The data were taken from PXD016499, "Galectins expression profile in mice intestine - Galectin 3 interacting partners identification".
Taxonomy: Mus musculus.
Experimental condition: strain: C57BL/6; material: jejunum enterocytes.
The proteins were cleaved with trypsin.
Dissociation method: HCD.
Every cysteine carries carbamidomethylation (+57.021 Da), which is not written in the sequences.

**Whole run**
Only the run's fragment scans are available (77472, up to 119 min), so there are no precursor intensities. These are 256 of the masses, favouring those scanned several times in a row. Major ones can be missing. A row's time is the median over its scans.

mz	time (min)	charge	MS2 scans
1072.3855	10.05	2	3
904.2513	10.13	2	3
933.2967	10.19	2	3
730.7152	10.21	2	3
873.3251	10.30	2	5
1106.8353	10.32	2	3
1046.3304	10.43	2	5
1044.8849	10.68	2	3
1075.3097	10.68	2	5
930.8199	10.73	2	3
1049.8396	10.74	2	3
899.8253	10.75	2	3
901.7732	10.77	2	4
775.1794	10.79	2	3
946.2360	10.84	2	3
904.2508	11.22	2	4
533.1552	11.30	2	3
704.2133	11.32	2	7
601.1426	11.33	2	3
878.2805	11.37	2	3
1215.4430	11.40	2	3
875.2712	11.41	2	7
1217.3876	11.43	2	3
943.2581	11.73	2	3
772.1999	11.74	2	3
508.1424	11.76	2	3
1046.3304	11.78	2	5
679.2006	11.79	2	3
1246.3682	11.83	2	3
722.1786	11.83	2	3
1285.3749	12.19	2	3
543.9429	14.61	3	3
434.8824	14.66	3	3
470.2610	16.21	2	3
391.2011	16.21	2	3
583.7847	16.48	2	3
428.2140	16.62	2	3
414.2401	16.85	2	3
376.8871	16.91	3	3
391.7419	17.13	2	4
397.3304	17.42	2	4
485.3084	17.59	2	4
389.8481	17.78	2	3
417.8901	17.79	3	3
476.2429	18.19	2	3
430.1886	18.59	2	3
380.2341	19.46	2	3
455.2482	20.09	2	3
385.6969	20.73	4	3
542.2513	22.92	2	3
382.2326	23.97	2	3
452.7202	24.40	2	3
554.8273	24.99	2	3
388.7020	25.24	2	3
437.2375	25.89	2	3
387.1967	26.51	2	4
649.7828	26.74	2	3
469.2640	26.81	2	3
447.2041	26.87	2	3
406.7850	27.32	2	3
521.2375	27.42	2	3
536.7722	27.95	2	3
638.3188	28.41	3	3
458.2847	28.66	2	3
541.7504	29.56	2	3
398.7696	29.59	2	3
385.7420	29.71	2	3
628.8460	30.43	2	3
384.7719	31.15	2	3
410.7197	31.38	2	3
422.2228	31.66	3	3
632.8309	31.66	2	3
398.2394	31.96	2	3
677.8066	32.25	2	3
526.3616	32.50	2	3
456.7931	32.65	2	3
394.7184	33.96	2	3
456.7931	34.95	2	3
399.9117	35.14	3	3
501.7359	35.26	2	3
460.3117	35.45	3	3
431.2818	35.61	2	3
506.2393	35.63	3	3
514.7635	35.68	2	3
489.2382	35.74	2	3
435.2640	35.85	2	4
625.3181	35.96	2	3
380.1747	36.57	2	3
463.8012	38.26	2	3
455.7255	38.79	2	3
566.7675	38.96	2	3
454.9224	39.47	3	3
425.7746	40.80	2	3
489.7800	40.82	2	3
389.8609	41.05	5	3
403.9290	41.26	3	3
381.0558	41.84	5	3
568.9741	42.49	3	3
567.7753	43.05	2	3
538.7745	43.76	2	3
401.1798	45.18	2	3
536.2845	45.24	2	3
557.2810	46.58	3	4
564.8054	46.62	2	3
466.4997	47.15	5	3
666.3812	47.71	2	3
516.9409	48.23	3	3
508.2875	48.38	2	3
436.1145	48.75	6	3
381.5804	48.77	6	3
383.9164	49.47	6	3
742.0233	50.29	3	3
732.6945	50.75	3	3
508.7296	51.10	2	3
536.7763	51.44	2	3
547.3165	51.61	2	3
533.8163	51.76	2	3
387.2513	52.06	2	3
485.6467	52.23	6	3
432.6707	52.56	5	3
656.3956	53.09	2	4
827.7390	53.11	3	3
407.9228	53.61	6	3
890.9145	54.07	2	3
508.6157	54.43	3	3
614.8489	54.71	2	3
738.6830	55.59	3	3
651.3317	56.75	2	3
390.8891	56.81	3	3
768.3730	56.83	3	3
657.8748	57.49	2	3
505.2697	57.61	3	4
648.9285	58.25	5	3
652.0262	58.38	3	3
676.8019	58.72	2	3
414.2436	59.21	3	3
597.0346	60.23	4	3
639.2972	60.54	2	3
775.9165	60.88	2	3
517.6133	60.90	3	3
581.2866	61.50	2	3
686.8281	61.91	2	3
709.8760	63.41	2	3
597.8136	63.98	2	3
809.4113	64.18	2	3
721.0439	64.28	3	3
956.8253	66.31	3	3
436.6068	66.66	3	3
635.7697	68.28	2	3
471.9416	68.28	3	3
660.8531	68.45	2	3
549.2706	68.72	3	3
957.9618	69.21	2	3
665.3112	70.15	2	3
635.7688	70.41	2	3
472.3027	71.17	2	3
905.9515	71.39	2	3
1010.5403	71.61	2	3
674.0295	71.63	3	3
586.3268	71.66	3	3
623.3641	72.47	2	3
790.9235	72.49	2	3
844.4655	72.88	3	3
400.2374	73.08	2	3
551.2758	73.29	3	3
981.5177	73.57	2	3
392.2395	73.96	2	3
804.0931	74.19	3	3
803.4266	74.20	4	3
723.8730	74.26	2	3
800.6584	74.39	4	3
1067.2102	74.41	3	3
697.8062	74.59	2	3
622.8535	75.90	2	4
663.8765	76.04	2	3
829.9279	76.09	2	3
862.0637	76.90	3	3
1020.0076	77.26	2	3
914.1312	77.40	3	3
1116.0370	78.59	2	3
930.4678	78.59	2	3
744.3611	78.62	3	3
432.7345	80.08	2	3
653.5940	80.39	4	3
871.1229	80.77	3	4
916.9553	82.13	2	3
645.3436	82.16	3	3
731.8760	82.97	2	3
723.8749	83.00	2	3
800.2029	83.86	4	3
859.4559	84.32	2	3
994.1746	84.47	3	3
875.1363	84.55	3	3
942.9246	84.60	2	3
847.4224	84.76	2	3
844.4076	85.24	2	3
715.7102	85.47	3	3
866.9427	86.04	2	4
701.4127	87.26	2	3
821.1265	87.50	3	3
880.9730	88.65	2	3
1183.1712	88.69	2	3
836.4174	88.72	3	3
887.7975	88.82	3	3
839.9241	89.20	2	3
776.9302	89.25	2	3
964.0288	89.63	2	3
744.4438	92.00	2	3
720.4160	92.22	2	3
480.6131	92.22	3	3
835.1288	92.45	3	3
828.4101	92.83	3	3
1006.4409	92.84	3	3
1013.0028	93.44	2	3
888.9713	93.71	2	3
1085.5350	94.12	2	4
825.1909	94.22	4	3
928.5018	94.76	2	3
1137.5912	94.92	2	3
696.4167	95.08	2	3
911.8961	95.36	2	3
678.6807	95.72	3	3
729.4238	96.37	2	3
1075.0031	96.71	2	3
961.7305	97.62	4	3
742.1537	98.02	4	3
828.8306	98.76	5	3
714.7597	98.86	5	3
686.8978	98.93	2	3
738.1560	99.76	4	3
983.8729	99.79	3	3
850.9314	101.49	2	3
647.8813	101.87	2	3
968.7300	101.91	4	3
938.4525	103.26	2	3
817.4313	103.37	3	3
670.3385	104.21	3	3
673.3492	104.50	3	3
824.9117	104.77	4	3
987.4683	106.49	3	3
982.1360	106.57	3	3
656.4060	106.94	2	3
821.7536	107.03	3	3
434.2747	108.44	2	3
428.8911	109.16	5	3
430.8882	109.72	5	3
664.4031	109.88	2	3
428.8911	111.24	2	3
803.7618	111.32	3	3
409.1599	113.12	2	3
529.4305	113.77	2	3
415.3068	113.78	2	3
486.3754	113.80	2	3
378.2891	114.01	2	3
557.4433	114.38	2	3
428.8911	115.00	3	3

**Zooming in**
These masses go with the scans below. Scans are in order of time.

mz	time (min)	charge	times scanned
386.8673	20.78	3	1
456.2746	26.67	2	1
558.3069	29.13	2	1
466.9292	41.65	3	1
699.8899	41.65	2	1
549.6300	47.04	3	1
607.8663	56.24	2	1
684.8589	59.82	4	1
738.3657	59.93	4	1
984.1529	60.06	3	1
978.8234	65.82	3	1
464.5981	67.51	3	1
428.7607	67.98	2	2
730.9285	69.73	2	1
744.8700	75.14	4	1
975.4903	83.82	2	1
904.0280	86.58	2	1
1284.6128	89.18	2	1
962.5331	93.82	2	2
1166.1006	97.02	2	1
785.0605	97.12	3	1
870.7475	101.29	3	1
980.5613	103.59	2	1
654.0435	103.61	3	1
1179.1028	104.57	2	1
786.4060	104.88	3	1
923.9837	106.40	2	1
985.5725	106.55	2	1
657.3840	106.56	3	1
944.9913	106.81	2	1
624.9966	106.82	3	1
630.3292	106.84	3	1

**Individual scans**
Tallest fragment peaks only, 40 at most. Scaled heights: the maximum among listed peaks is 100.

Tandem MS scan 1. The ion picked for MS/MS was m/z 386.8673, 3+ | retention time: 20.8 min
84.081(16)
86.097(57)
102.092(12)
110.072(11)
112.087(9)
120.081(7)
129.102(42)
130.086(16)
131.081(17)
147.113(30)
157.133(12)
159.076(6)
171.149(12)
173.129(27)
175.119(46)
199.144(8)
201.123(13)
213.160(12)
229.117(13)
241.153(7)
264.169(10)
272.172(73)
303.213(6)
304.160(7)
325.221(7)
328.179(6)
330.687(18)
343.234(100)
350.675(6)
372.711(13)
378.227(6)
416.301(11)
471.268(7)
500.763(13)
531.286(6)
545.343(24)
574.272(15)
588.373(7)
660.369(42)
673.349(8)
Top candidate: SASQLEPDRR
Certainty: possible, 60%
Not ruled out: something else, possible, 40%
Ion assignments: 86.097 -> imm L/I, 112.087 -> imm R-NH3, 131.081 -> a2, 159.076 -> b2, 175.119 -> y1, 500.763 -> y8^2+

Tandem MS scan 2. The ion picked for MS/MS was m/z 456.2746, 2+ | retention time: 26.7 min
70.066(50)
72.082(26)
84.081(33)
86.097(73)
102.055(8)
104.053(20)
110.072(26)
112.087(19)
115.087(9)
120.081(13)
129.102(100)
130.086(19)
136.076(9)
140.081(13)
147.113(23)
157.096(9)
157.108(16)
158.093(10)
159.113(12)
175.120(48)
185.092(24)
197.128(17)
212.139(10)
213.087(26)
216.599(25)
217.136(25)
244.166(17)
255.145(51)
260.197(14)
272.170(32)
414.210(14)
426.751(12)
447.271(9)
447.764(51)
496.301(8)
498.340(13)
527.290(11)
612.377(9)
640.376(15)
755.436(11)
Top candidate: RGAEILPR
Certainty: confident, 99%
Not ruled out: none
Ion assignments: 70.066 -> imm P, 86.097 -> imm L/I, 102.055 -> imm E, 112.087 -> imm R-NH3, 157.108 -> y1-H2O, 158.093 -> y1-NH3, 175.120 -> y1, 255.145 -> y2-NH3, 272.170 -> y2, 414.210 -> b4, 447.271 -> precursor-H2O^2+, 447.764 -> precursor-NH3^2+, 498.340 -> y4, 527.290 -> b5, 612.377 -> a6, 640.376 -> b6, 755.436 -> y7

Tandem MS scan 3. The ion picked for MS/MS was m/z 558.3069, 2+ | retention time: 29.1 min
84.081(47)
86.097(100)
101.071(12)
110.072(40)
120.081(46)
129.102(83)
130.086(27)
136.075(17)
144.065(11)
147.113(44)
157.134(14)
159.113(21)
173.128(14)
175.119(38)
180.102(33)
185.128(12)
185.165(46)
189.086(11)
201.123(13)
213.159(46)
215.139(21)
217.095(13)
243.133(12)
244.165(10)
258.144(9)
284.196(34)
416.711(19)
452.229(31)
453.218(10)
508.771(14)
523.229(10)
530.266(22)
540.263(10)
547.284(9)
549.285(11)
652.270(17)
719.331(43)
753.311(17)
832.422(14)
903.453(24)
Top candidate: VLAIGDEKDR
Certainty: confident, 99%
Not ruled out: none
Ion assignments: 84.081 -> imm K-NH3, 86.097 -> imm L/I, 157.134 -> internal-LA-CO, 175.119 -> y1, 185.128 -> internal-LA, 185.165 -> a2, 213.159 -> b2, 258.144 -> internal-EK, 284.196 -> b3, 416.711 -> y7^2+, 452.229 -> y8^2+, 508.771 -> y9^2+, 547.284 -> y4, 719.331 -> y6, 832.422 -> y7, 903.453 -> y8

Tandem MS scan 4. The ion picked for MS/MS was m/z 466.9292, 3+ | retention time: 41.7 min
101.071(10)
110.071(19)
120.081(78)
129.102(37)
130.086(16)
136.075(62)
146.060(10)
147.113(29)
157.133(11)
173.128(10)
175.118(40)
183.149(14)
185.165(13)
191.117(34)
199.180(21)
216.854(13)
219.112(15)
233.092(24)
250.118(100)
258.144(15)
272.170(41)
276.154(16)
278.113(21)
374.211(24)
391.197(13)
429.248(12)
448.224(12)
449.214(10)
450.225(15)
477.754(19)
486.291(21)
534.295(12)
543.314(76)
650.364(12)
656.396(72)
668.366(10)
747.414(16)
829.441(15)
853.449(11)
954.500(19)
Top candidate: AFIITGQTYTRK
Certainty: confident, 99%
Not ruled out: none
Ion assignments: 101.071 -> imm Q, 120.081 -> imm F, 129.102 -> y1-H2O, 130.086 -> y1-NH3, 136.075 -> imm Y, 147.113 -> y1, 191.117 -> a2, 219.112 -> b2, 477.754 -> y8^2+, 534.295 -> y9^2+, 650.364 -> y5-H2O, 668.366 -> y5, 853.449 -> y7, 954.500 -> y8

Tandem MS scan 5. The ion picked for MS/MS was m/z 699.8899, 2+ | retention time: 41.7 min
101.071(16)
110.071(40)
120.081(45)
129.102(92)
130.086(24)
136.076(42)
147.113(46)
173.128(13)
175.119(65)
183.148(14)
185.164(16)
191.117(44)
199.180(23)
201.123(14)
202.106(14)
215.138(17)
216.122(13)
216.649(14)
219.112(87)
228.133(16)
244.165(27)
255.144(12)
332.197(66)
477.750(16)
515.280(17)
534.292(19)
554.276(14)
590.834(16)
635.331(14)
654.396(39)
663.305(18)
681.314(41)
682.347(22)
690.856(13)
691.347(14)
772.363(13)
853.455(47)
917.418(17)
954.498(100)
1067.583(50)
Same neutral mass as scan 4, at another charge and at about the same time. The peaks in common include that scan's b2, y1, y7, y8, y8^2+ and y9^2+.
Top candidate: AFIITGQTYTRK
Certainty: probable, 90%
Not ruled out: none
Ion assignments: 101.071 -> imm Q, 120.081 -> imm F, 129.102 -> y1-H2O, 130.086 -> y1-NH3, 136.076 -> imm Y, 147.113 -> y1, 191.117 -> a2, 215.138 -> internal-IT, 219.112 -> b2, 332.197 -> b3, 477.750 -> y8^2+, 534.292 -> y9^2+, 590.834 -> y10^2+, 853.455 -> y7, 954.498 -> y8, 1067.583 -> y9

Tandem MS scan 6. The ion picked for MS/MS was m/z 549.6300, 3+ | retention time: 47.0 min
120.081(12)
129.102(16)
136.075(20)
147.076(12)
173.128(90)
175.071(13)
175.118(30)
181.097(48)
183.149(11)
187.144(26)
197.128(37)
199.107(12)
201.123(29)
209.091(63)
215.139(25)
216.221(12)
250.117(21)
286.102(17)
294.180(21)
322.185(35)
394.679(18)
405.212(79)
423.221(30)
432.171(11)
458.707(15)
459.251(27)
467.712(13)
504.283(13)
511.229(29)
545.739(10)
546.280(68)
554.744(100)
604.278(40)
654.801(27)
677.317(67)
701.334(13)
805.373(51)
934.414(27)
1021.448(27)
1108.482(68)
Top candidate: NYLGGFALSVAHNRK
Certainty: possible, 60%
Not ruled out: something else, possible, 40%
Ion assignments: 120.081 -> imm F, 129.102 -> y1-H2O, 136.075 -> imm Y, 250.117 -> a2
Another precursor seems to contribute: EPITVSSEQMSHFR/3 at m/z 549.93, with 175.118 -> y1, 322.185 -> y2, 546.280 -> y4, 677.317 -> y5, 805.373 -> y6, 934.414 -> y7, 1021.448 -> y8, 1108.482 -> y9

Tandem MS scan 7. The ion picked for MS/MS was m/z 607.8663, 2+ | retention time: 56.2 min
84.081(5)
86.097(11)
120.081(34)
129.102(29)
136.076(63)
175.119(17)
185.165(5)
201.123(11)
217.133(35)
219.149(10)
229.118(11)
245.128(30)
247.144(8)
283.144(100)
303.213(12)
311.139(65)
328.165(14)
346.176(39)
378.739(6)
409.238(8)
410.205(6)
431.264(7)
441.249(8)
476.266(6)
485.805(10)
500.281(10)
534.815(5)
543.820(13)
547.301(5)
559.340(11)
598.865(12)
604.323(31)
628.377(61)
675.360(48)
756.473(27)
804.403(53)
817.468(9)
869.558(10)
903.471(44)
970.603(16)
Top candidate: PFTIKPLDRK
Certainty: confident, 99%
Not ruled out: none
Ion assignments: 84.081 -> imm K-NH3, 86.097 -> imm L/I, 120.081 -> imm F, 129.102 -> y1-H2O, 217.133 -> a2, 245.128 -> b2, 303.213 -> y2, 328.165 -> b3-H2O, 346.176 -> b3, 378.739 -> y6^2+, 441.249 -> b4-H2O, 485.805 -> y8^2+, 534.815 -> b9^2+, 559.340 -> y9^2+, 598.865 -> precursor-H2O^2+, 628.377 -> y5, 756.473 -> y6, 869.558 -> y7, 970.603 -> y8

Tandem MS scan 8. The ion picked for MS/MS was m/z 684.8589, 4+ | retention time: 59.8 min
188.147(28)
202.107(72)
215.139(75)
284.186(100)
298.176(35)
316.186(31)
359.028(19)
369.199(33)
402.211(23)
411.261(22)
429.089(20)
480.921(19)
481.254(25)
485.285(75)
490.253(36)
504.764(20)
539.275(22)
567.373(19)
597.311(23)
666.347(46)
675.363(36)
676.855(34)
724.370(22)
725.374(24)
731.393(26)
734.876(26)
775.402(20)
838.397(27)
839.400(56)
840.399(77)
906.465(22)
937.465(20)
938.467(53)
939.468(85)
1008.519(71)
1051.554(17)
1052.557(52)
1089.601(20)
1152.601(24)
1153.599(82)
Top candidate: SRPGVPHPDIQFHFLPSQVIDHGR
Certainty: probable, 90%
Not ruled out: none
Ion assignments: 369.199 -> y3, 490.253 -> b13^3+, 504.764 -> y9^2+, 539.275 -> b14^3+, 597.311 -> y5, 666.347 -> b12^2+, 731.393 -> b7, 734.876 -> b13^2+, 1008.519 -> y9

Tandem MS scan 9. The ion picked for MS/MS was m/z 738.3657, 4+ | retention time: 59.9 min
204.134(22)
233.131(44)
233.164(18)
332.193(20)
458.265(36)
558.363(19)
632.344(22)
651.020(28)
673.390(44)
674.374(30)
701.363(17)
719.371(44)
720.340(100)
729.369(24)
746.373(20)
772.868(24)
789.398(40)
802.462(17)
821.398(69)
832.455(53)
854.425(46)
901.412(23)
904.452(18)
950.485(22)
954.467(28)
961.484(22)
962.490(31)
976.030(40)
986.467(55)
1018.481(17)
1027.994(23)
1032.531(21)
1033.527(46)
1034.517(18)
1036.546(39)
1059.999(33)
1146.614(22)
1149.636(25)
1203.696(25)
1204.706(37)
Top candidate: KFIQDSIFGLCPHM(ox)TEDNKDLIQGK
Certainty: confident, 99%
Not ruled out: none
Ion assignments: 204.134 -> y2, 332.193 -> y3, 458.265 -> y8^2+, 558.363 -> y5, 632.344 -> b5, 673.390 -> y6, 701.363 -> b6-H2O, 719.371 -> b6, 772.868 -> y13^2+, 789.398 -> y14-CH4SO^2+, 821.398 -> y14^2+, 832.455 -> b7, 901.412 -> y15^2+, 954.467 -> y17-CH4SO^2+, 962.490 -> b8-NH3, 986.467 -> y17^2+, 1036.546 -> b9, 1059.999 -> y18^2+, 1149.636 -> b10

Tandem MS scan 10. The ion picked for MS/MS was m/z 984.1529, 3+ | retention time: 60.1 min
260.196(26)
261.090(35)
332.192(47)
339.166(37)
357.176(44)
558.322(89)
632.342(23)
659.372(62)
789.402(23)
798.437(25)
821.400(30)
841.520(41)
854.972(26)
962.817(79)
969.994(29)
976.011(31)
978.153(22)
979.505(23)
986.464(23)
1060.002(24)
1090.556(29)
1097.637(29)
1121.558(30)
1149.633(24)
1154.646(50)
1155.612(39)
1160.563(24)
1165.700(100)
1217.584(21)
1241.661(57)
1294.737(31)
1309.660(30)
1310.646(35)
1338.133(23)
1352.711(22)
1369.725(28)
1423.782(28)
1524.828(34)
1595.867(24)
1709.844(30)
The same neutral mass as scan 9, at another charge and at about the same time. Recurring here: scan 9's b5, b10, y3, y14^2+, y17^2+ and y18^2+.
Top candidate: KFIQDSIFGLCPHM(ox)TEDNKDLIQGK
Certainty: probable, 90%
Not ruled out: none
Ion assignments: 332.192 -> y3, 632.342 -> b5, 789.402 -> y14-CH4SO^2+, 821.400 -> y14^2+, 962.817 -> precursor-CH4SO^3+, 978.153 -> precursor-H2O^3+, 986.464 -> y17^2+, 1060.002 -> y18^2+, 1149.633 -> b10, 1217.584 -> y21^2+, 1309.660 -> b11, 1338.133 -> y23^2+

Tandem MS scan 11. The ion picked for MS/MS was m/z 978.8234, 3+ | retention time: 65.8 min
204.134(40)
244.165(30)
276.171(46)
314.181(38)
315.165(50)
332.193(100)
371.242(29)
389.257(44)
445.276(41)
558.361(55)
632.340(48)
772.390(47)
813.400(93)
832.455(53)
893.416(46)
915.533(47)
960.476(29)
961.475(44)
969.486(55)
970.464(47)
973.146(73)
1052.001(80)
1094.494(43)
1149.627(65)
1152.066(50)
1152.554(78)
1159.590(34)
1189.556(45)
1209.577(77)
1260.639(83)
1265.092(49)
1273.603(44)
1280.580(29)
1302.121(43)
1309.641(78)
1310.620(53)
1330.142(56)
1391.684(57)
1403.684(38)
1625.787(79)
Against scan 9, the neutral mass is about 15.99 Da lighter. The peaks in common include scan 9's b5, b7, b10, y2, y3 and y5. Shifted by that mass, divided by the ion's charge: that scan's y14^2+ to 813.400, y15^2+ to 893.416, y18^2+ to 1052.001.
Top candidate: KFIQDSIFGLCPHMTEDNKDLIQGK
Certainty: confident, 99%
Not ruled out: none
Ion assignments: 204.134 -> y2, 276.171 -> b2, 314.181 -> y3-H2O, 315.165 -> y3-NH3, 332.193 -> y3, 371.242 -> b3-H2O, 389.257 -> b3, 445.276 -> y4, 558.361 -> y5, 632.340 -> b5, 772.390 -> b13^2+, 813.400 -> y14^2+, 832.455 -> b7, 893.416 -> y15^2+, 915.533 -> y8, 973.146 -> precursor-NH3^3+, 1052.001 -> y18^2+, 1149.627 -> b10, 1152.066 -> y20^2+, 1159.590 -> y10, 1209.577 -> y21^2+, 1260.639 -> y11, 1265.092 -> y22-NH3^2+, 1273.603 -> y22^2+, 1302.121 -> b22^2+, 1330.142 -> y23^2+, 1391.684 -> y12, 1403.684 -> y24^2+, 1625.787 -> y14

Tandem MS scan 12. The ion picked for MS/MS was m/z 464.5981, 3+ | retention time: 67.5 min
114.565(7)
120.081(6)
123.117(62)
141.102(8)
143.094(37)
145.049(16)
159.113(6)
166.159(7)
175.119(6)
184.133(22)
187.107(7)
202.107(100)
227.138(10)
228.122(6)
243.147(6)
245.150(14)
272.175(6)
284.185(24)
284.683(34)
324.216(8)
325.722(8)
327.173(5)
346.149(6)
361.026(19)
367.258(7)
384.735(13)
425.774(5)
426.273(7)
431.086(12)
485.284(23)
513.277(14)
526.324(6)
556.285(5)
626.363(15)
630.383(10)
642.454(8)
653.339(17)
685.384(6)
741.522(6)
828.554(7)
Top candidate: QRLDLLPFYAR
Certainty: probable, 90%
Not ruled out: none
Ion assignments: 120.081 -> imm F, 175.119 -> y1, 327.173 -> y5^2+, 485.284 -> a4, 513.277 -> b4, 556.285 -> y4, 626.363 -> b5, 653.339 -> y5

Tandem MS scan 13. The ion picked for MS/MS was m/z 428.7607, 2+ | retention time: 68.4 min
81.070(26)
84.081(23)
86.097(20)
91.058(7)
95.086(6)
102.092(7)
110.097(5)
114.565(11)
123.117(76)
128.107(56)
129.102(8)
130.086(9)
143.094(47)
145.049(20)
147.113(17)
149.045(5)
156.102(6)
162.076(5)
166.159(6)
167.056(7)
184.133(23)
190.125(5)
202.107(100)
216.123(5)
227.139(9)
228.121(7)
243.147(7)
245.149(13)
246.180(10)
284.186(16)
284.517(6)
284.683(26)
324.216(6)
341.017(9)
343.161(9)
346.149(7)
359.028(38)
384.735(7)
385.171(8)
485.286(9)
Top candidate: (ac)-LNDLLVK
Certainty: unlikely, 35%
Not ruled out: something else, likely, 65%
Ion assignments: 84.081 -> imm K-NH3, 86.097 -> imm L/I, 128.107 -> a1, 129.102 -> y1-H2O, 130.086 -> y1-NH3, 147.113 -> y1, 156.102 -> b1, 246.180 -> y2, 385.171 -> b3

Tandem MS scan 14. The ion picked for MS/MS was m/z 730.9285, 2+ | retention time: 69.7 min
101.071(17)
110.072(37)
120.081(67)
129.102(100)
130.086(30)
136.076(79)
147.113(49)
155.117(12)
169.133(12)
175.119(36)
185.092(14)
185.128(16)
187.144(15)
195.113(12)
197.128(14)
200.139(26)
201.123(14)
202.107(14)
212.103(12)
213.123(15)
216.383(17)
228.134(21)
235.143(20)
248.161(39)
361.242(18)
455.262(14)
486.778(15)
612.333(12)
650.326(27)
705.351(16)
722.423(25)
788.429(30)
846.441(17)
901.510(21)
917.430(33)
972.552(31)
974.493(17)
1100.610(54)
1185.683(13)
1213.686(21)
Top candidate: RLLEFELAQLTK
Certainty: confident, 99%
Not ruled out: none
Ion assignments: 101.071 -> imm Q, 120.081 -> imm F, 129.102 -> y1-H2O, 130.086 -> y1-NH3, 147.113 -> y1, 248.161 -> y2, 361.242 -> y3, 486.778 -> b8^2+, 788.429 -> b6, 901.510 -> b7, 972.552 -> b8, 1100.610 -> b9, 1213.686 -> b10

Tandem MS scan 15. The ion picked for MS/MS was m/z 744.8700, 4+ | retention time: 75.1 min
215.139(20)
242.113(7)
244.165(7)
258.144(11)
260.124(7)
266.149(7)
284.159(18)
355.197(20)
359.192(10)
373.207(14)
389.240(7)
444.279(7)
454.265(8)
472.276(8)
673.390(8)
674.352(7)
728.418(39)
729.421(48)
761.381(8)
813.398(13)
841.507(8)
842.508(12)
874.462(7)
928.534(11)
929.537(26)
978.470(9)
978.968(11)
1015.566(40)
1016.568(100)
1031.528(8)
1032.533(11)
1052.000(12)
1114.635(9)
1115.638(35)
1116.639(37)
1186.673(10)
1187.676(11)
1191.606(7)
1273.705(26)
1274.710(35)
Top candidate: (ac)-KFIQDSIFGLCPHMTEDNKDLIQGK
Certainty: unlikely, 25%
Not ruled out: something else, likely, 75%
Ion assignments: 673.390 -> y6, 674.352 -> b5, 761.381 -> b6, 813.398 -> y14^2+, 874.462 -> b7, 978.470 -> y17^2+, 978.968 -> y17^2+ isotope, 1052.000 -> y18^2+

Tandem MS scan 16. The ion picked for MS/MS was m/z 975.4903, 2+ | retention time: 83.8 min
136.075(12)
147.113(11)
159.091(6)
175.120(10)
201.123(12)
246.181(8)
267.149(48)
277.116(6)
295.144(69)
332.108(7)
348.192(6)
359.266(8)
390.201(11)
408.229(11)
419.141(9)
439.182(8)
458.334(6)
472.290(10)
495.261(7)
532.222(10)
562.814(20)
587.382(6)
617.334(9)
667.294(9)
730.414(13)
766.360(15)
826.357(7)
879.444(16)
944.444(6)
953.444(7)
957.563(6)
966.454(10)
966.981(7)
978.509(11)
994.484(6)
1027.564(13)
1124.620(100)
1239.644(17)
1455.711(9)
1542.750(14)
Top candidate: FFLSSEDPPEDVEVIVK
Certainty: confident, 99%
Not ruled out: none
Ion assignments: 147.113 -> y1, 201.123 -> internal-LS, 246.181 -> y2, 267.149 -> a2, 295.144 -> b2, 332.108 -> internal-SED, 348.192 -> internal-FLS, 359.266 -> y3, 408.229 -> b3, 419.141 -> internal-SSED, 439.182 -> internal-EDPP, 458.334 -> y4, 495.261 -> b4, 562.814 -> y10^2+, 587.382 -> y5, 667.294 -> internal-PPEDVE, 826.357 -> b7, 966.981 -> precursor-NH3^2+, 1027.564 -> y9, 1124.620 -> y10, 1239.644 -> y11, 1455.711 -> y13, 1542.750 -> y14

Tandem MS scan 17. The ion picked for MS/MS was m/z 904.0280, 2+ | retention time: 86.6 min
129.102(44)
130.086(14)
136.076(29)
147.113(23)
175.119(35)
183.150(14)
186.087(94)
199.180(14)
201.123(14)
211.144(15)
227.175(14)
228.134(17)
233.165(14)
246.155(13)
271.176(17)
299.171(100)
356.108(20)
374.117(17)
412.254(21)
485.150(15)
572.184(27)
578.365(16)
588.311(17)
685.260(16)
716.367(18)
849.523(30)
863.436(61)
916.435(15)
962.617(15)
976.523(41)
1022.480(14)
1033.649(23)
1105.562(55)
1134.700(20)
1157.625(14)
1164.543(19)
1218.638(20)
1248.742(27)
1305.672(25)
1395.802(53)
Top candidate: ANIIFNTALGTIFGVKK
Certainty: confident, 99%
Not ruled out: none
Ion assignments: 129.102 -> y1-H2O, 130.086 -> y1-NH3, 147.113 -> y1, 186.087 -> b2, 199.180 -> internal-II-CO, 227.175 -> internal-II, 228.134 -> internal-NI, 271.176 -> a3, 299.171 -> b3, 412.254 -> b4, 578.365 -> y5, 849.523 -> y8, 962.617 -> y9, 1033.649 -> y10, 1134.700 -> y11, 1248.742 -> y12, 1395.802 -> y13

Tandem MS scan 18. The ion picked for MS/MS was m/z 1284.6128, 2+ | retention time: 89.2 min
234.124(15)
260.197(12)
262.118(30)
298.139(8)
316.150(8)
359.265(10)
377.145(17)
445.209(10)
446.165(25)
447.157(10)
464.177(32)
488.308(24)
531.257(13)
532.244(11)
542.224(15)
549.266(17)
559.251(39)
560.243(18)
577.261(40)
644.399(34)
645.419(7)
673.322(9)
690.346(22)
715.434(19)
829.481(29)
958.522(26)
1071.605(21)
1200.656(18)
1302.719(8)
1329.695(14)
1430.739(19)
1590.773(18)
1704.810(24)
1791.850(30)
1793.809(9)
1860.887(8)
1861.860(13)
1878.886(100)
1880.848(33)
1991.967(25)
Top candidate: NFDSLISSNCTEELENAGVEVLK
Certainty: confident, 99%
Not ruled out: none
Ion assignments: 234.124 -> a2, 260.197 -> y2, 262.118 -> b2, 298.139 -> internal-DSL-H2O, 316.150 -> internal-DSL, 359.265 -> y3, 377.145 -> b3, 446.165 -> b4-H2O, 447.157 -> b4-NH3, 464.177 -> b4, 488.308 -> y4, 549.266 -> a5, 559.251 -> b5-H2O, 577.261 -> b5, 644.399 -> y6, 673.322 -> b6-NH3, 690.346 -> b6, 715.434 -> y7, 829.481 -> y8, 958.522 -> y9, 1071.605 -> y10, 1200.656 -> y11, 1329.695 -> y12, 1430.739 -> y13, 1590.773 -> y14, 1704.810 -> y15, 1791.850 -> y16, 1860.887 -> y17-H2O, 1861.860 -> y17-NH3, 1878.886 -> y17, 1991.967 -> y18

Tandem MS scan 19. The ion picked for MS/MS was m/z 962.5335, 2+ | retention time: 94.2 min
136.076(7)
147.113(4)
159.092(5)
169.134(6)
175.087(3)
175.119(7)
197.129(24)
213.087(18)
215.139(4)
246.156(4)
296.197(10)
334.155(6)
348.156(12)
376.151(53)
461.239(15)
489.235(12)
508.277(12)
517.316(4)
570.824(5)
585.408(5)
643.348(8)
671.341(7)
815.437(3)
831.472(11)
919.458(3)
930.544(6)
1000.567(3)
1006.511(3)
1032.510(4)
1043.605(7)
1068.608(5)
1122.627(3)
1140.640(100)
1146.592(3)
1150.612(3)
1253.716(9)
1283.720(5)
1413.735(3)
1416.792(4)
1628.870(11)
Top candidate: (+26)-LGVPDYIPSQQDILLAR
Certainty: probable, 90%
Not ruled out: none
Ion assignments: 136.076 -> imm Y, 169.134 -> a2, 175.119 -> y1, 197.129 -> b2, 213.087 -> internal-PD, 246.156 -> y2, 296.197 -> b3, 376.151 -> internal-PDY, 461.239 -> internal-YIPS, 489.235 -> internal-PDYI, 508.277 -> b5, 570.824 -> y10^2+, 585.408 -> y5, 643.348 -> a6, 671.341 -> b6, 1122.627 -> y10-H2O, 1140.640 -> y10, 1253.716 -> y11, 1416.792 -> y12, 1628.870 -> y14

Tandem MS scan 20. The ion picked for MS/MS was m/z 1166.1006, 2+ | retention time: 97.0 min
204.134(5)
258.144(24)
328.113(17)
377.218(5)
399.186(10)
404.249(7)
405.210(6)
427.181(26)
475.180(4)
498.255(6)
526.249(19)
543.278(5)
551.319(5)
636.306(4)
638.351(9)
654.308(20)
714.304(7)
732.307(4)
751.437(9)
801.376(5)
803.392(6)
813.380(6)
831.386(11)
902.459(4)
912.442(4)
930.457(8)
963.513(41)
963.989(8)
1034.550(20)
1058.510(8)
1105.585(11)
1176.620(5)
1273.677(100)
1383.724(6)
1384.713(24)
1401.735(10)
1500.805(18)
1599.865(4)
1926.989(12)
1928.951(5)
Top candidate: SGLFPDDVVQPAAAPDLSFSLGK
Certainty: confident, 99%
Not ruled out: none
Ion assignments: 204.134 -> y2, 258.144 -> b3, 328.113 -> internal-PDD, 377.218 -> a4, 404.249 -> y4, 405.210 -> b4, 427.181 -> internal-PDDV, 475.180 -> internal-FPDD, 526.249 -> internal-PDDVV, 551.319 -> y5, 638.351 -> y6, 654.308 -> internal-PDDVVQ, 714.304 -> b7-H2O, 732.307 -> b7, 751.437 -> y7, 803.392 -> a8, 813.380 -> b8-H2O, 831.386 -> b8, 902.459 -> a9, 912.442 -> b9-H2O, 930.457 -> b9, 963.513 -> y9, 963.989 -> y19^2+, 1034.550 -> y10, 1058.510 -> b10, 1105.585 -> y11, 1176.620 -> y12, 1273.677 -> y13, 1383.724 -> y14-H2O, 1384.713 -> y14-NH3, 1401.735 -> y14, 1500.805 -> y15, 1599.865 -> y16, 1926.989 -> y19

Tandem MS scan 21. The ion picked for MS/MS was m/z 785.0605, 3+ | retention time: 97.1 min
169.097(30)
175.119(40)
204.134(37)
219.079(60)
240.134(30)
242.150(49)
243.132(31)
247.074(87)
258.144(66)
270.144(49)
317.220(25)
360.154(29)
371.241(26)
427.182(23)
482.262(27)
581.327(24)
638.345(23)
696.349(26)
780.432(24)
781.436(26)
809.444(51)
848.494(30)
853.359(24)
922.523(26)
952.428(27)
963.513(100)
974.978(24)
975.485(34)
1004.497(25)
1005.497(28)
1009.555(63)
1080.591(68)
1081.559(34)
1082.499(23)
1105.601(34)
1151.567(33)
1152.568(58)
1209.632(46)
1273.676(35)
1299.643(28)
Top candidate: SGLFPDDVVQPAAAPDLSFSLGK, carrying a sodium ion in place of a proton (+21.982 Da) at an undetermined site
Certainty: possible, 40%
Not ruled out: something else, possible, 60%
Ion assignments: 204.134 -> y2, 240.134 -> b3-H2O, 258.144 -> b3, 317.220 -> y3, 482.262 -> y9^2+, 638.345 -> y6, 853.359 -> b8, 952.428 -> b9, 963.513 -> y9, 974.978 -> y19^2+, 975.485 -> y19^2+ isotope, 1105.601 -> y11, 1273.676 -> y13

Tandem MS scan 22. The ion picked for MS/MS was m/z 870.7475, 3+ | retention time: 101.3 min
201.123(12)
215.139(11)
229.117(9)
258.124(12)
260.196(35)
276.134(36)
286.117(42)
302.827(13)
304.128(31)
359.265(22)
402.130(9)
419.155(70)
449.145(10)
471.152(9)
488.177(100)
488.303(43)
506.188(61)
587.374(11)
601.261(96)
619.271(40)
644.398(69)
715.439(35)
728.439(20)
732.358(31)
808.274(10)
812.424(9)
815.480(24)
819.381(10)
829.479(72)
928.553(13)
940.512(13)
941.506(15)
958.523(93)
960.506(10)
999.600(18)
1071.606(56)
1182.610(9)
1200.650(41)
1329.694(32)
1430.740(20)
Relative to scan 18, the neutral mass is about 42.01 Da heavier. Shared peaks include scan 18's y6, y7, y8, y9, y10, y11, y12 and y13. Shifted by that mass: scan 18's b2 to 304.128, b3 to 419.155, b4 to 506.188, b5 to 619.271, b6 to 732.358.
Top candidate: (ac)-NFDSLISSNCTEELENAGVEVLK
Certainty: probable, 90%
Not ruled out: none
Ion assignments: 201.123 -> internal-SL, 229.117 -> internal-VE, 260.196 -> y2, 276.134 -> a2, 286.117 -> b2-H2O, 304.128 -> b2, 359.265 -> y3, 402.130 -> b3-NH3, 419.155 -> b3, 449.145 -> internal-SSNC, 488.177 -> b4-H2O, 488.303 -> y4, 506.188 -> b4, 587.374 -> y5, 601.261 -> b5-H2O, 619.271 -> b5, 644.398 -> y6, 715.439 -> y7, 732.358 -> b6, 819.381 -> b7, 829.479 -> y8, 940.512 -> y9-H2O, 941.506 -> y9-NH3, 958.523 -> y9, 1071.606 -> y10, 1200.650 -> y11, 1329.694 -> y12, 1430.740 -> y13

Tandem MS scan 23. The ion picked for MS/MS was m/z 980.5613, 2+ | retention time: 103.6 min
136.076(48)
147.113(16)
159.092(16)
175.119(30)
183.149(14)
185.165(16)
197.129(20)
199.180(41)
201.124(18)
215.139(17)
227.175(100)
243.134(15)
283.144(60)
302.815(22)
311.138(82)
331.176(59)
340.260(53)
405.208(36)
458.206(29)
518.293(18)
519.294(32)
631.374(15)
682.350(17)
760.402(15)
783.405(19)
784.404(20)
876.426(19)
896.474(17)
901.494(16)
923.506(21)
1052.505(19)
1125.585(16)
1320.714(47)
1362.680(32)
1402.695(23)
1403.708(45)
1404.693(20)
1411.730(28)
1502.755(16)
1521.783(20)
Top candidate: LLIVSNPVDILTYVAW(ox)K
Certainty: likely, 75%
Not ruled out: something else, unlikely, 25%
Ion assignments: 136.076 -> imm Y, 147.113 -> y1, 159.092 -> imm W, 199.180 -> a2, 227.175 -> b2, 331.176 -> y2-H2O, 340.260 -> b3, 519.294 -> y4, 682.350 -> y5, 783.405 -> y6, 896.474 -> y7, 1320.714 -> y11, 1521.783 -> y13

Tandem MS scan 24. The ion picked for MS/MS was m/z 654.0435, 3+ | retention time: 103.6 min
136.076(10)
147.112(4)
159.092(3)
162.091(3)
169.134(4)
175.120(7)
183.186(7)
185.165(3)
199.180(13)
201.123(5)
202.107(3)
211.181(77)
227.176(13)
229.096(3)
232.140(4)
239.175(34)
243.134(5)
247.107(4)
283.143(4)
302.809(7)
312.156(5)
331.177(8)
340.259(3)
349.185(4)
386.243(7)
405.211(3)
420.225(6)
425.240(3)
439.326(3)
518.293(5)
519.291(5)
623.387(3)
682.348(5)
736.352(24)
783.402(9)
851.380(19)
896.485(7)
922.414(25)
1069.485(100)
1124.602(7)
Top candidate: LLIVSNPVDILTYVAW(ox)K
Certainty: probable, 90%
Not ruled out: none
Ion assignments: 136.076 -> imm Y, 147.112 -> y1, 159.092 -> imm W, 199.180 -> a2, 227.176 -> b2, 312.156 -> internal-PVD, 331.177 -> y2-H2O, 340.259 -> b3, 349.185 -> y2, 420.225 -> y3, 425.240 -> internal-PVDI, 439.326 -> b4, 519.291 -> y4, 682.348 -> y5, 783.402 -> y6, 896.485 -> y7, 1124.602 -> y9

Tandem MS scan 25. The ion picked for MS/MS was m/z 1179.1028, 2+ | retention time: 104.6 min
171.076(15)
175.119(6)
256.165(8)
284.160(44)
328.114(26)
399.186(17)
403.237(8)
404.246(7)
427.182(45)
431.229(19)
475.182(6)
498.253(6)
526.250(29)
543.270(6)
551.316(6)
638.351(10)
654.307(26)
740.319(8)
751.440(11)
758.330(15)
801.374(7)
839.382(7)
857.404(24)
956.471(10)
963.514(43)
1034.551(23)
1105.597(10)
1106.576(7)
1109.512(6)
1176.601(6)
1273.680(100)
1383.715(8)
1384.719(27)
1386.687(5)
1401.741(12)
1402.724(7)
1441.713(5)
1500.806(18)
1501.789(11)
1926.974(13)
Against scan 20, the neutral mass is about 26.00 Da heavier. The peaks in common include scan 20's y7, y9, y10, y11, y13, y14, y15 and y19. Shifted by that mass: that scan's b8 to 857.404, b9 to 956.471.
Top candidate: (+26)-SGLFPDDVVQPAAAPDLSFSLGK
Certainty: probable, 90%
Not ruled out: none
Ion assignments: 171.076 -> b2, 256.165 -> a3, 284.160 -> b3, 328.114 -> internal-PDD, 403.237 -> a4, 404.246 -> y4, 427.182 -> internal-PDDV, 431.229 -> b4, 475.182 -> internal-FPDD, 526.250 -> internal-PDDVV, 551.316 -> y5, 638.351 -> y6, 654.307 -> internal-PDDVVQ, 740.319 -> b7-H2O, 751.440 -> y7, 758.330 -> b7, 857.404 -> b8, 956.471 -> b9, 963.514 -> y9, 1034.551 -> y10, 1105.597 -> y11, 1273.680 -> y13, 1383.715 -> y14-H2O, 1384.719 -> y14-NH3, 1401.741 -> y14, 1500.806 -> y15, 1926.974 -> y19

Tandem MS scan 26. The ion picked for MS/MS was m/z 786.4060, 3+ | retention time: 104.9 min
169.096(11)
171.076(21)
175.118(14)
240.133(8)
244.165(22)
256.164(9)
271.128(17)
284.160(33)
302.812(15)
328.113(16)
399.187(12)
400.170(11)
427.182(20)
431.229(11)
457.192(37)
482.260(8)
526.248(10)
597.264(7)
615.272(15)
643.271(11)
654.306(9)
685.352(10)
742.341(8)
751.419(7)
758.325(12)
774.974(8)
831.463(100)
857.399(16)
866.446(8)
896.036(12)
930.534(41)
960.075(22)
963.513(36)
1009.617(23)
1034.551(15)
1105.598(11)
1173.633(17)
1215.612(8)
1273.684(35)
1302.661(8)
Top candidate: (+26)-SGLFPDDVVQPAAAPDLSFSLGK
Certainty: unlikely, 35%
Not ruled out: something else, likely, 65%
Ion assignments: 171.076 -> b2, 240.133 -> internal-PAA, 256.164 -> a3, 284.160 -> b3, 328.113 -> internal-PDD, 427.182 -> internal-PDDV, 431.229 -> b4, 482.260 -> y9^2+, 526.248 -> internal-PDDVV, 654.306 -> internal-PDDVVQ, 758.325 -> b7, 857.399 -> b8, 963.513 -> y9, 1034.551 -> y10, 1105.598 -> y11, 1273.684 -> y13

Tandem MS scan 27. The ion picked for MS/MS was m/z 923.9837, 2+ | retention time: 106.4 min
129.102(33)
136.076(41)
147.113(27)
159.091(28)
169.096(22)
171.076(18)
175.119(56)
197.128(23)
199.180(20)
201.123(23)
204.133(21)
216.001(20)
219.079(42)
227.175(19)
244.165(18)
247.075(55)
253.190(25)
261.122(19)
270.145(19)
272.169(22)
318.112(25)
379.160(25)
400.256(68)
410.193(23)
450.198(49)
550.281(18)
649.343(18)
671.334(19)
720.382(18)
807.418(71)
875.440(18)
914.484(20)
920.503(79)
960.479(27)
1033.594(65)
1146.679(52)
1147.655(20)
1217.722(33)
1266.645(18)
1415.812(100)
Top candidate: DMANPTALLLSAVMMLR
Certainty: confident, 99%
Not ruled out: none
Ion assignments: 175.119 -> y1, 199.180 -> internal-LL-CO, 201.123 -> internal-LS, 219.079 -> a2, 227.175 -> internal-LL, 247.075 -> b2, 270.145 -> internal-PTA, 318.112 -> b3, 550.281 -> y4, 649.343 -> y5, 720.382 -> y6, 807.418 -> y7, 920.503 -> y8, 1033.594 -> y9, 1146.679 -> y10, 1217.722 -> y11, 1415.812 -> y13

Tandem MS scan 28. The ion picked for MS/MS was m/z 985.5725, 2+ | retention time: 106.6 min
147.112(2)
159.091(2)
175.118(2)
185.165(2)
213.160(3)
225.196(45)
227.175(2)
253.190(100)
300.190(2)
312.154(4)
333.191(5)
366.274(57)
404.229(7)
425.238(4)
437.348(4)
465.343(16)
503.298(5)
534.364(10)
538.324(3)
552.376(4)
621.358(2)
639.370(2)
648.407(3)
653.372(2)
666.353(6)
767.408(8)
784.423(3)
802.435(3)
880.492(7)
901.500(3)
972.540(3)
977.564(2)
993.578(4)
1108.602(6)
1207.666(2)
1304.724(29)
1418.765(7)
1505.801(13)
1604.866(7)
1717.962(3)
Top candidate: (+26)-LLIVSNPVDILTYVAWK
Certainty: probable, 85%
Not ruled out: something else, unlikely, 15%
Ion assignments: 147.112 -> y1, 159.091 -> imm W, 185.165 -> internal-IV-CO, 213.160 -> internal-IV, 225.196 -> a2, 227.175 -> internal-LI, 253.190 -> b2, 300.190 -> internal-IVS, 312.154 -> internal-PVD, 333.191 -> y2, 366.274 -> b3, 404.229 -> y3, 425.238 -> internal-PVDI, 437.348 -> a4, 465.343 -> b4, 503.298 -> y4, 534.364 -> b5-H2O, 538.324 -> internal-PVDIL, 552.376 -> b5, 639.370 -> internal-PVDILT, 648.407 -> b6-H2O, 767.408 -> y6, 880.492 -> y7, 977.564 -> b9, 993.578 -> y8, 1108.602 -> y9, 1207.666 -> y10, 1304.724 -> y11, 1418.765 -> y12, 1505.801 -> y13, 1604.866 -> y14, 1717.962 -> y15

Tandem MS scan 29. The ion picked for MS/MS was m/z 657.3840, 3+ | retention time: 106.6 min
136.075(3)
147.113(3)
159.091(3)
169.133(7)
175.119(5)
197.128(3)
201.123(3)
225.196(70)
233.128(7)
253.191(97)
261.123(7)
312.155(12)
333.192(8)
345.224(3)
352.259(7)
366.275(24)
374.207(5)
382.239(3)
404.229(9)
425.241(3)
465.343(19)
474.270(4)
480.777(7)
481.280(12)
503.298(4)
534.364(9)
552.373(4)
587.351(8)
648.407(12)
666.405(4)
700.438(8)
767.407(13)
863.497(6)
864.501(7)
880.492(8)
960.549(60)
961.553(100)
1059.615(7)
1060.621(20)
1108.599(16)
The same neutral mass as scan 28, in a different charge state and at about the same time. The peaks in common include scan 28's b5, y1, y2, y3, y4, y6, y7 and y9.
Top candidate: (+26)-LLIVSNPVDILTYVAWK
Certainty: probable, 90%
Not ruled out: none
Ion assignments: 136.075 -> imm Y, 147.113 -> y1, 159.091 -> imm W, 169.133 -> internal-PV-CO, 197.128 -> internal-PV, 225.196 -> a2, 253.191 -> b2, 312.155 -> internal-PVD, 333.192 -> y2, 366.275 -> b3, 404.229 -> y3, 425.241 -> internal-PVDI, 465.343 -> b4, 503.298 -> y4, 534.364 -> b5-H2O, 552.373 -> b5, 648.407 -> b6-H2O, 767.407 -> y6, 880.492 -> y7, 1108.599 -> y9

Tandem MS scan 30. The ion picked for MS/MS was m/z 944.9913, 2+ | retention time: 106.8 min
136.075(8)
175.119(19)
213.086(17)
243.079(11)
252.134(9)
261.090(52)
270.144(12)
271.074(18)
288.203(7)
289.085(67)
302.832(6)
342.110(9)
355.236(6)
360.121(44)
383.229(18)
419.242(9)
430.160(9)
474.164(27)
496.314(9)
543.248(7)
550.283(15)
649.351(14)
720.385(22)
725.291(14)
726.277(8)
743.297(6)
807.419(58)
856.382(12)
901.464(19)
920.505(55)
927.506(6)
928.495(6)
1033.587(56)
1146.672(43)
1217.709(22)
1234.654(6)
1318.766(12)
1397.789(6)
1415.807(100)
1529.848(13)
Relative to scan 27, the neutral mass is about 42.02 Da heavier. Recurring here: that scan's y5, y6, y7, y8, y9, y10, y11 and y13. Shifted by that mass: that scan's b2 to 289.085, b3 to 360.121.
Top candidate: (+26)-DM(ox)ANPTALLLSAVMMLR
Certainty: probable, 85%
Not ruled out: something else, unlikely, 15%
Ion assignments: 175.119 -> y1, 252.134 -> internal-PTA-H2O, 261.090 -> a2, 270.144 -> internal-PTA, 271.074 -> b2-H2O, 288.203 -> y2, 289.085 -> b2, 342.110 -> b3-H2O, 360.121 -> b3, 383.229 -> internal-PTAL, 419.242 -> y3, 474.164 -> b4, 496.314 -> internal-PTALL, 550.283 -> y4, 649.351 -> y5, 720.385 -> y6, 725.291 -> b7-H2O, 726.277 -> b7-NH3, 743.297 -> b7, 807.419 -> y7, 856.382 -> b8, 920.505 -> y8, 1033.587 -> y9, 1146.672 -> y10, 1217.709 -> y11, 1318.766 -> y12, 1397.789 -> y13-H2O, 1415.807 -> y13, 1529.848 -> y14

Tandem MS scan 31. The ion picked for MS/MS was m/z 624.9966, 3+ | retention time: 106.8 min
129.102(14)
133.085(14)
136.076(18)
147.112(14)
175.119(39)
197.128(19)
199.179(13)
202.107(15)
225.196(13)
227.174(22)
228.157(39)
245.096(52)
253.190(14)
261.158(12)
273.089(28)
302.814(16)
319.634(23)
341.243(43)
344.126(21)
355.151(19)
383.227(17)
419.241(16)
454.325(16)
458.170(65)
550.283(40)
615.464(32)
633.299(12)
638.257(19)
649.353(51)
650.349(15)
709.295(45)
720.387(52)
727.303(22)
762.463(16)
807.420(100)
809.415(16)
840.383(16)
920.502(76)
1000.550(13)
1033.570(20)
Compared with scan 30, the neutral mass is about 16.00 Da lighter. Recurring here: scan 30's y1, y3, y4, y5, y6, y7, y8 and y9. Shifted by that mass: scan 30's b2 to 273.089, b3 to 344.126, b4 to 458.170, b7 to 727.303, b8 to 840.383.
Top candidate: (+26)-DMANPTALLLSAVMMLR
Certainty: probable, 85%
Not ruled out: something else, unlikely, 15%
Ion assignments: 175.119 -> y1, 199.179 -> internal-LL-CO, 227.174 -> internal-LL, 245.096 -> a2, 273.089 -> b2, 344.126 -> b3, 383.227 -> internal-PTAL, 419.241 -> y3, 458.170 -> b4, 550.283 -> y4, 638.257 -> b6-H2O, 649.353 -> y5, 709.295 -> b7-H2O, 720.387 -> y6, 727.303 -> b7, 807.420 -> y7, 840.383 -> b8, 920.502 -> y8, 1033.570 -> y9

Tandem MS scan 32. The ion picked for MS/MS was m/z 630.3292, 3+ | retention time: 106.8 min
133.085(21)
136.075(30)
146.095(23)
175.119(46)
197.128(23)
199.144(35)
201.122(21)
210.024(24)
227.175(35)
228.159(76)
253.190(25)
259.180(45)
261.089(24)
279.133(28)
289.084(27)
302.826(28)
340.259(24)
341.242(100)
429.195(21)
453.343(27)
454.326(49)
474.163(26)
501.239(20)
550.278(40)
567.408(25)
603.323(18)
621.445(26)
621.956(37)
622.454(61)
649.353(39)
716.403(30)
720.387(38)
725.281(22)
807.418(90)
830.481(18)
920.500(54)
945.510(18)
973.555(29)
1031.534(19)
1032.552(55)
The same neutral mass as scan 30, at another charge and at about the same time. Shared peaks include that scan's b2, b4, y1, y4, y5, y6, y7 and y8.
Top candidate: (+26)-DM(ox)ANPTALLLSAVMMLR
Certainty: probable, 85%
Not ruled out: something else, unlikely, 15%
Ion assignments: 175.119 -> y1, 261.089 -> a2, 289.084 -> b2, 340.259 -> internal-LLL, 474.163 -> b4, 550.278 -> y4, 649.353 -> y5, 720.387 -> y6, 807.418 -> y7, 920.500 -> y8

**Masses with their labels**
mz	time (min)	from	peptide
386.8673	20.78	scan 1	SASQLEPDRR (uncertain)
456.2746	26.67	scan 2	RGAEILPR
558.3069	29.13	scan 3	VLAIGDEKDR
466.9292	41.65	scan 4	AFIITGQTYTRK
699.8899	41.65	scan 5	AFIITGQTYTRK
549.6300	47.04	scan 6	NYLGGFALSVAHNRK (uncertain)
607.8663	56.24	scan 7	PFTIKPLDRK
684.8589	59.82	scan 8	SRPGVPHPDIQFHFLPSQVIDHGR
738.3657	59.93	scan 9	KFIQDSIFGLCPHM(ox)TEDNKDLIQGK
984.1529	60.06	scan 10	KFIQDSIFGLCPHM(ox)TEDNKDLIQGK
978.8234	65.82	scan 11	KFIQDSIFGLCPHMTEDNKDLIQGK
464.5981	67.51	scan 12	QRLDLLPFYAR
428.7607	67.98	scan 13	(ac)-LNDLLVK (only a guess)
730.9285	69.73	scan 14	RLLEFELAQLTK
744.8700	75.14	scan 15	(ac)-KFIQDSIFGLCPHMTEDNKDLIQGK (only a guess)
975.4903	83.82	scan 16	FFLSSEDPPEDVEVIVK
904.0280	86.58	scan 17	ANIIFNTALGTIFGVKK
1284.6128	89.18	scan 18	NFDSLISSNCTEELENAGVEVLK
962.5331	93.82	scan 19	(+26)-LGVPDYIPSQQDILLAR
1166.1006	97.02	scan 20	SGLFPDDVVQPAAAPDLSFSLGK
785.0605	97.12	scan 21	SGLFPDDVVQPAAAPDLSFSLGK with a sodium ion in place of a proton (+21.982 Da) (unlocalised) (only a guess)
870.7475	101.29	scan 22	(ac)-NFDSLISSNCTEELENAGVEVLK
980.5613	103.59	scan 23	LLIVSNPVDILTYVAW(ox)K (uncertain)
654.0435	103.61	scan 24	LLIVSNPVDILTYVAW(ox)K
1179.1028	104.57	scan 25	(+26)-SGLFPDDVVQPAAAPDLSFSLGK
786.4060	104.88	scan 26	(+26)-SGLFPDDVVQPAAAPDLSFSLGK (only a guess)
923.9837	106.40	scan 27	DMANPTALLLSAVMMLR
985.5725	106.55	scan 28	(+26)-LLIVSNPVDILTYVAWK
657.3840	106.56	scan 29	(+26)-LLIVSNPVDILTYVAWK
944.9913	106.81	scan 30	(+26)-DM(ox)ANPTALLLSAVMMLR
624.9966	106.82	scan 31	(+26)-DMANPTALLLSAVMMLR
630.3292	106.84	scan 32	(+26)-DM(ox)ANPTALLLSAVMMLR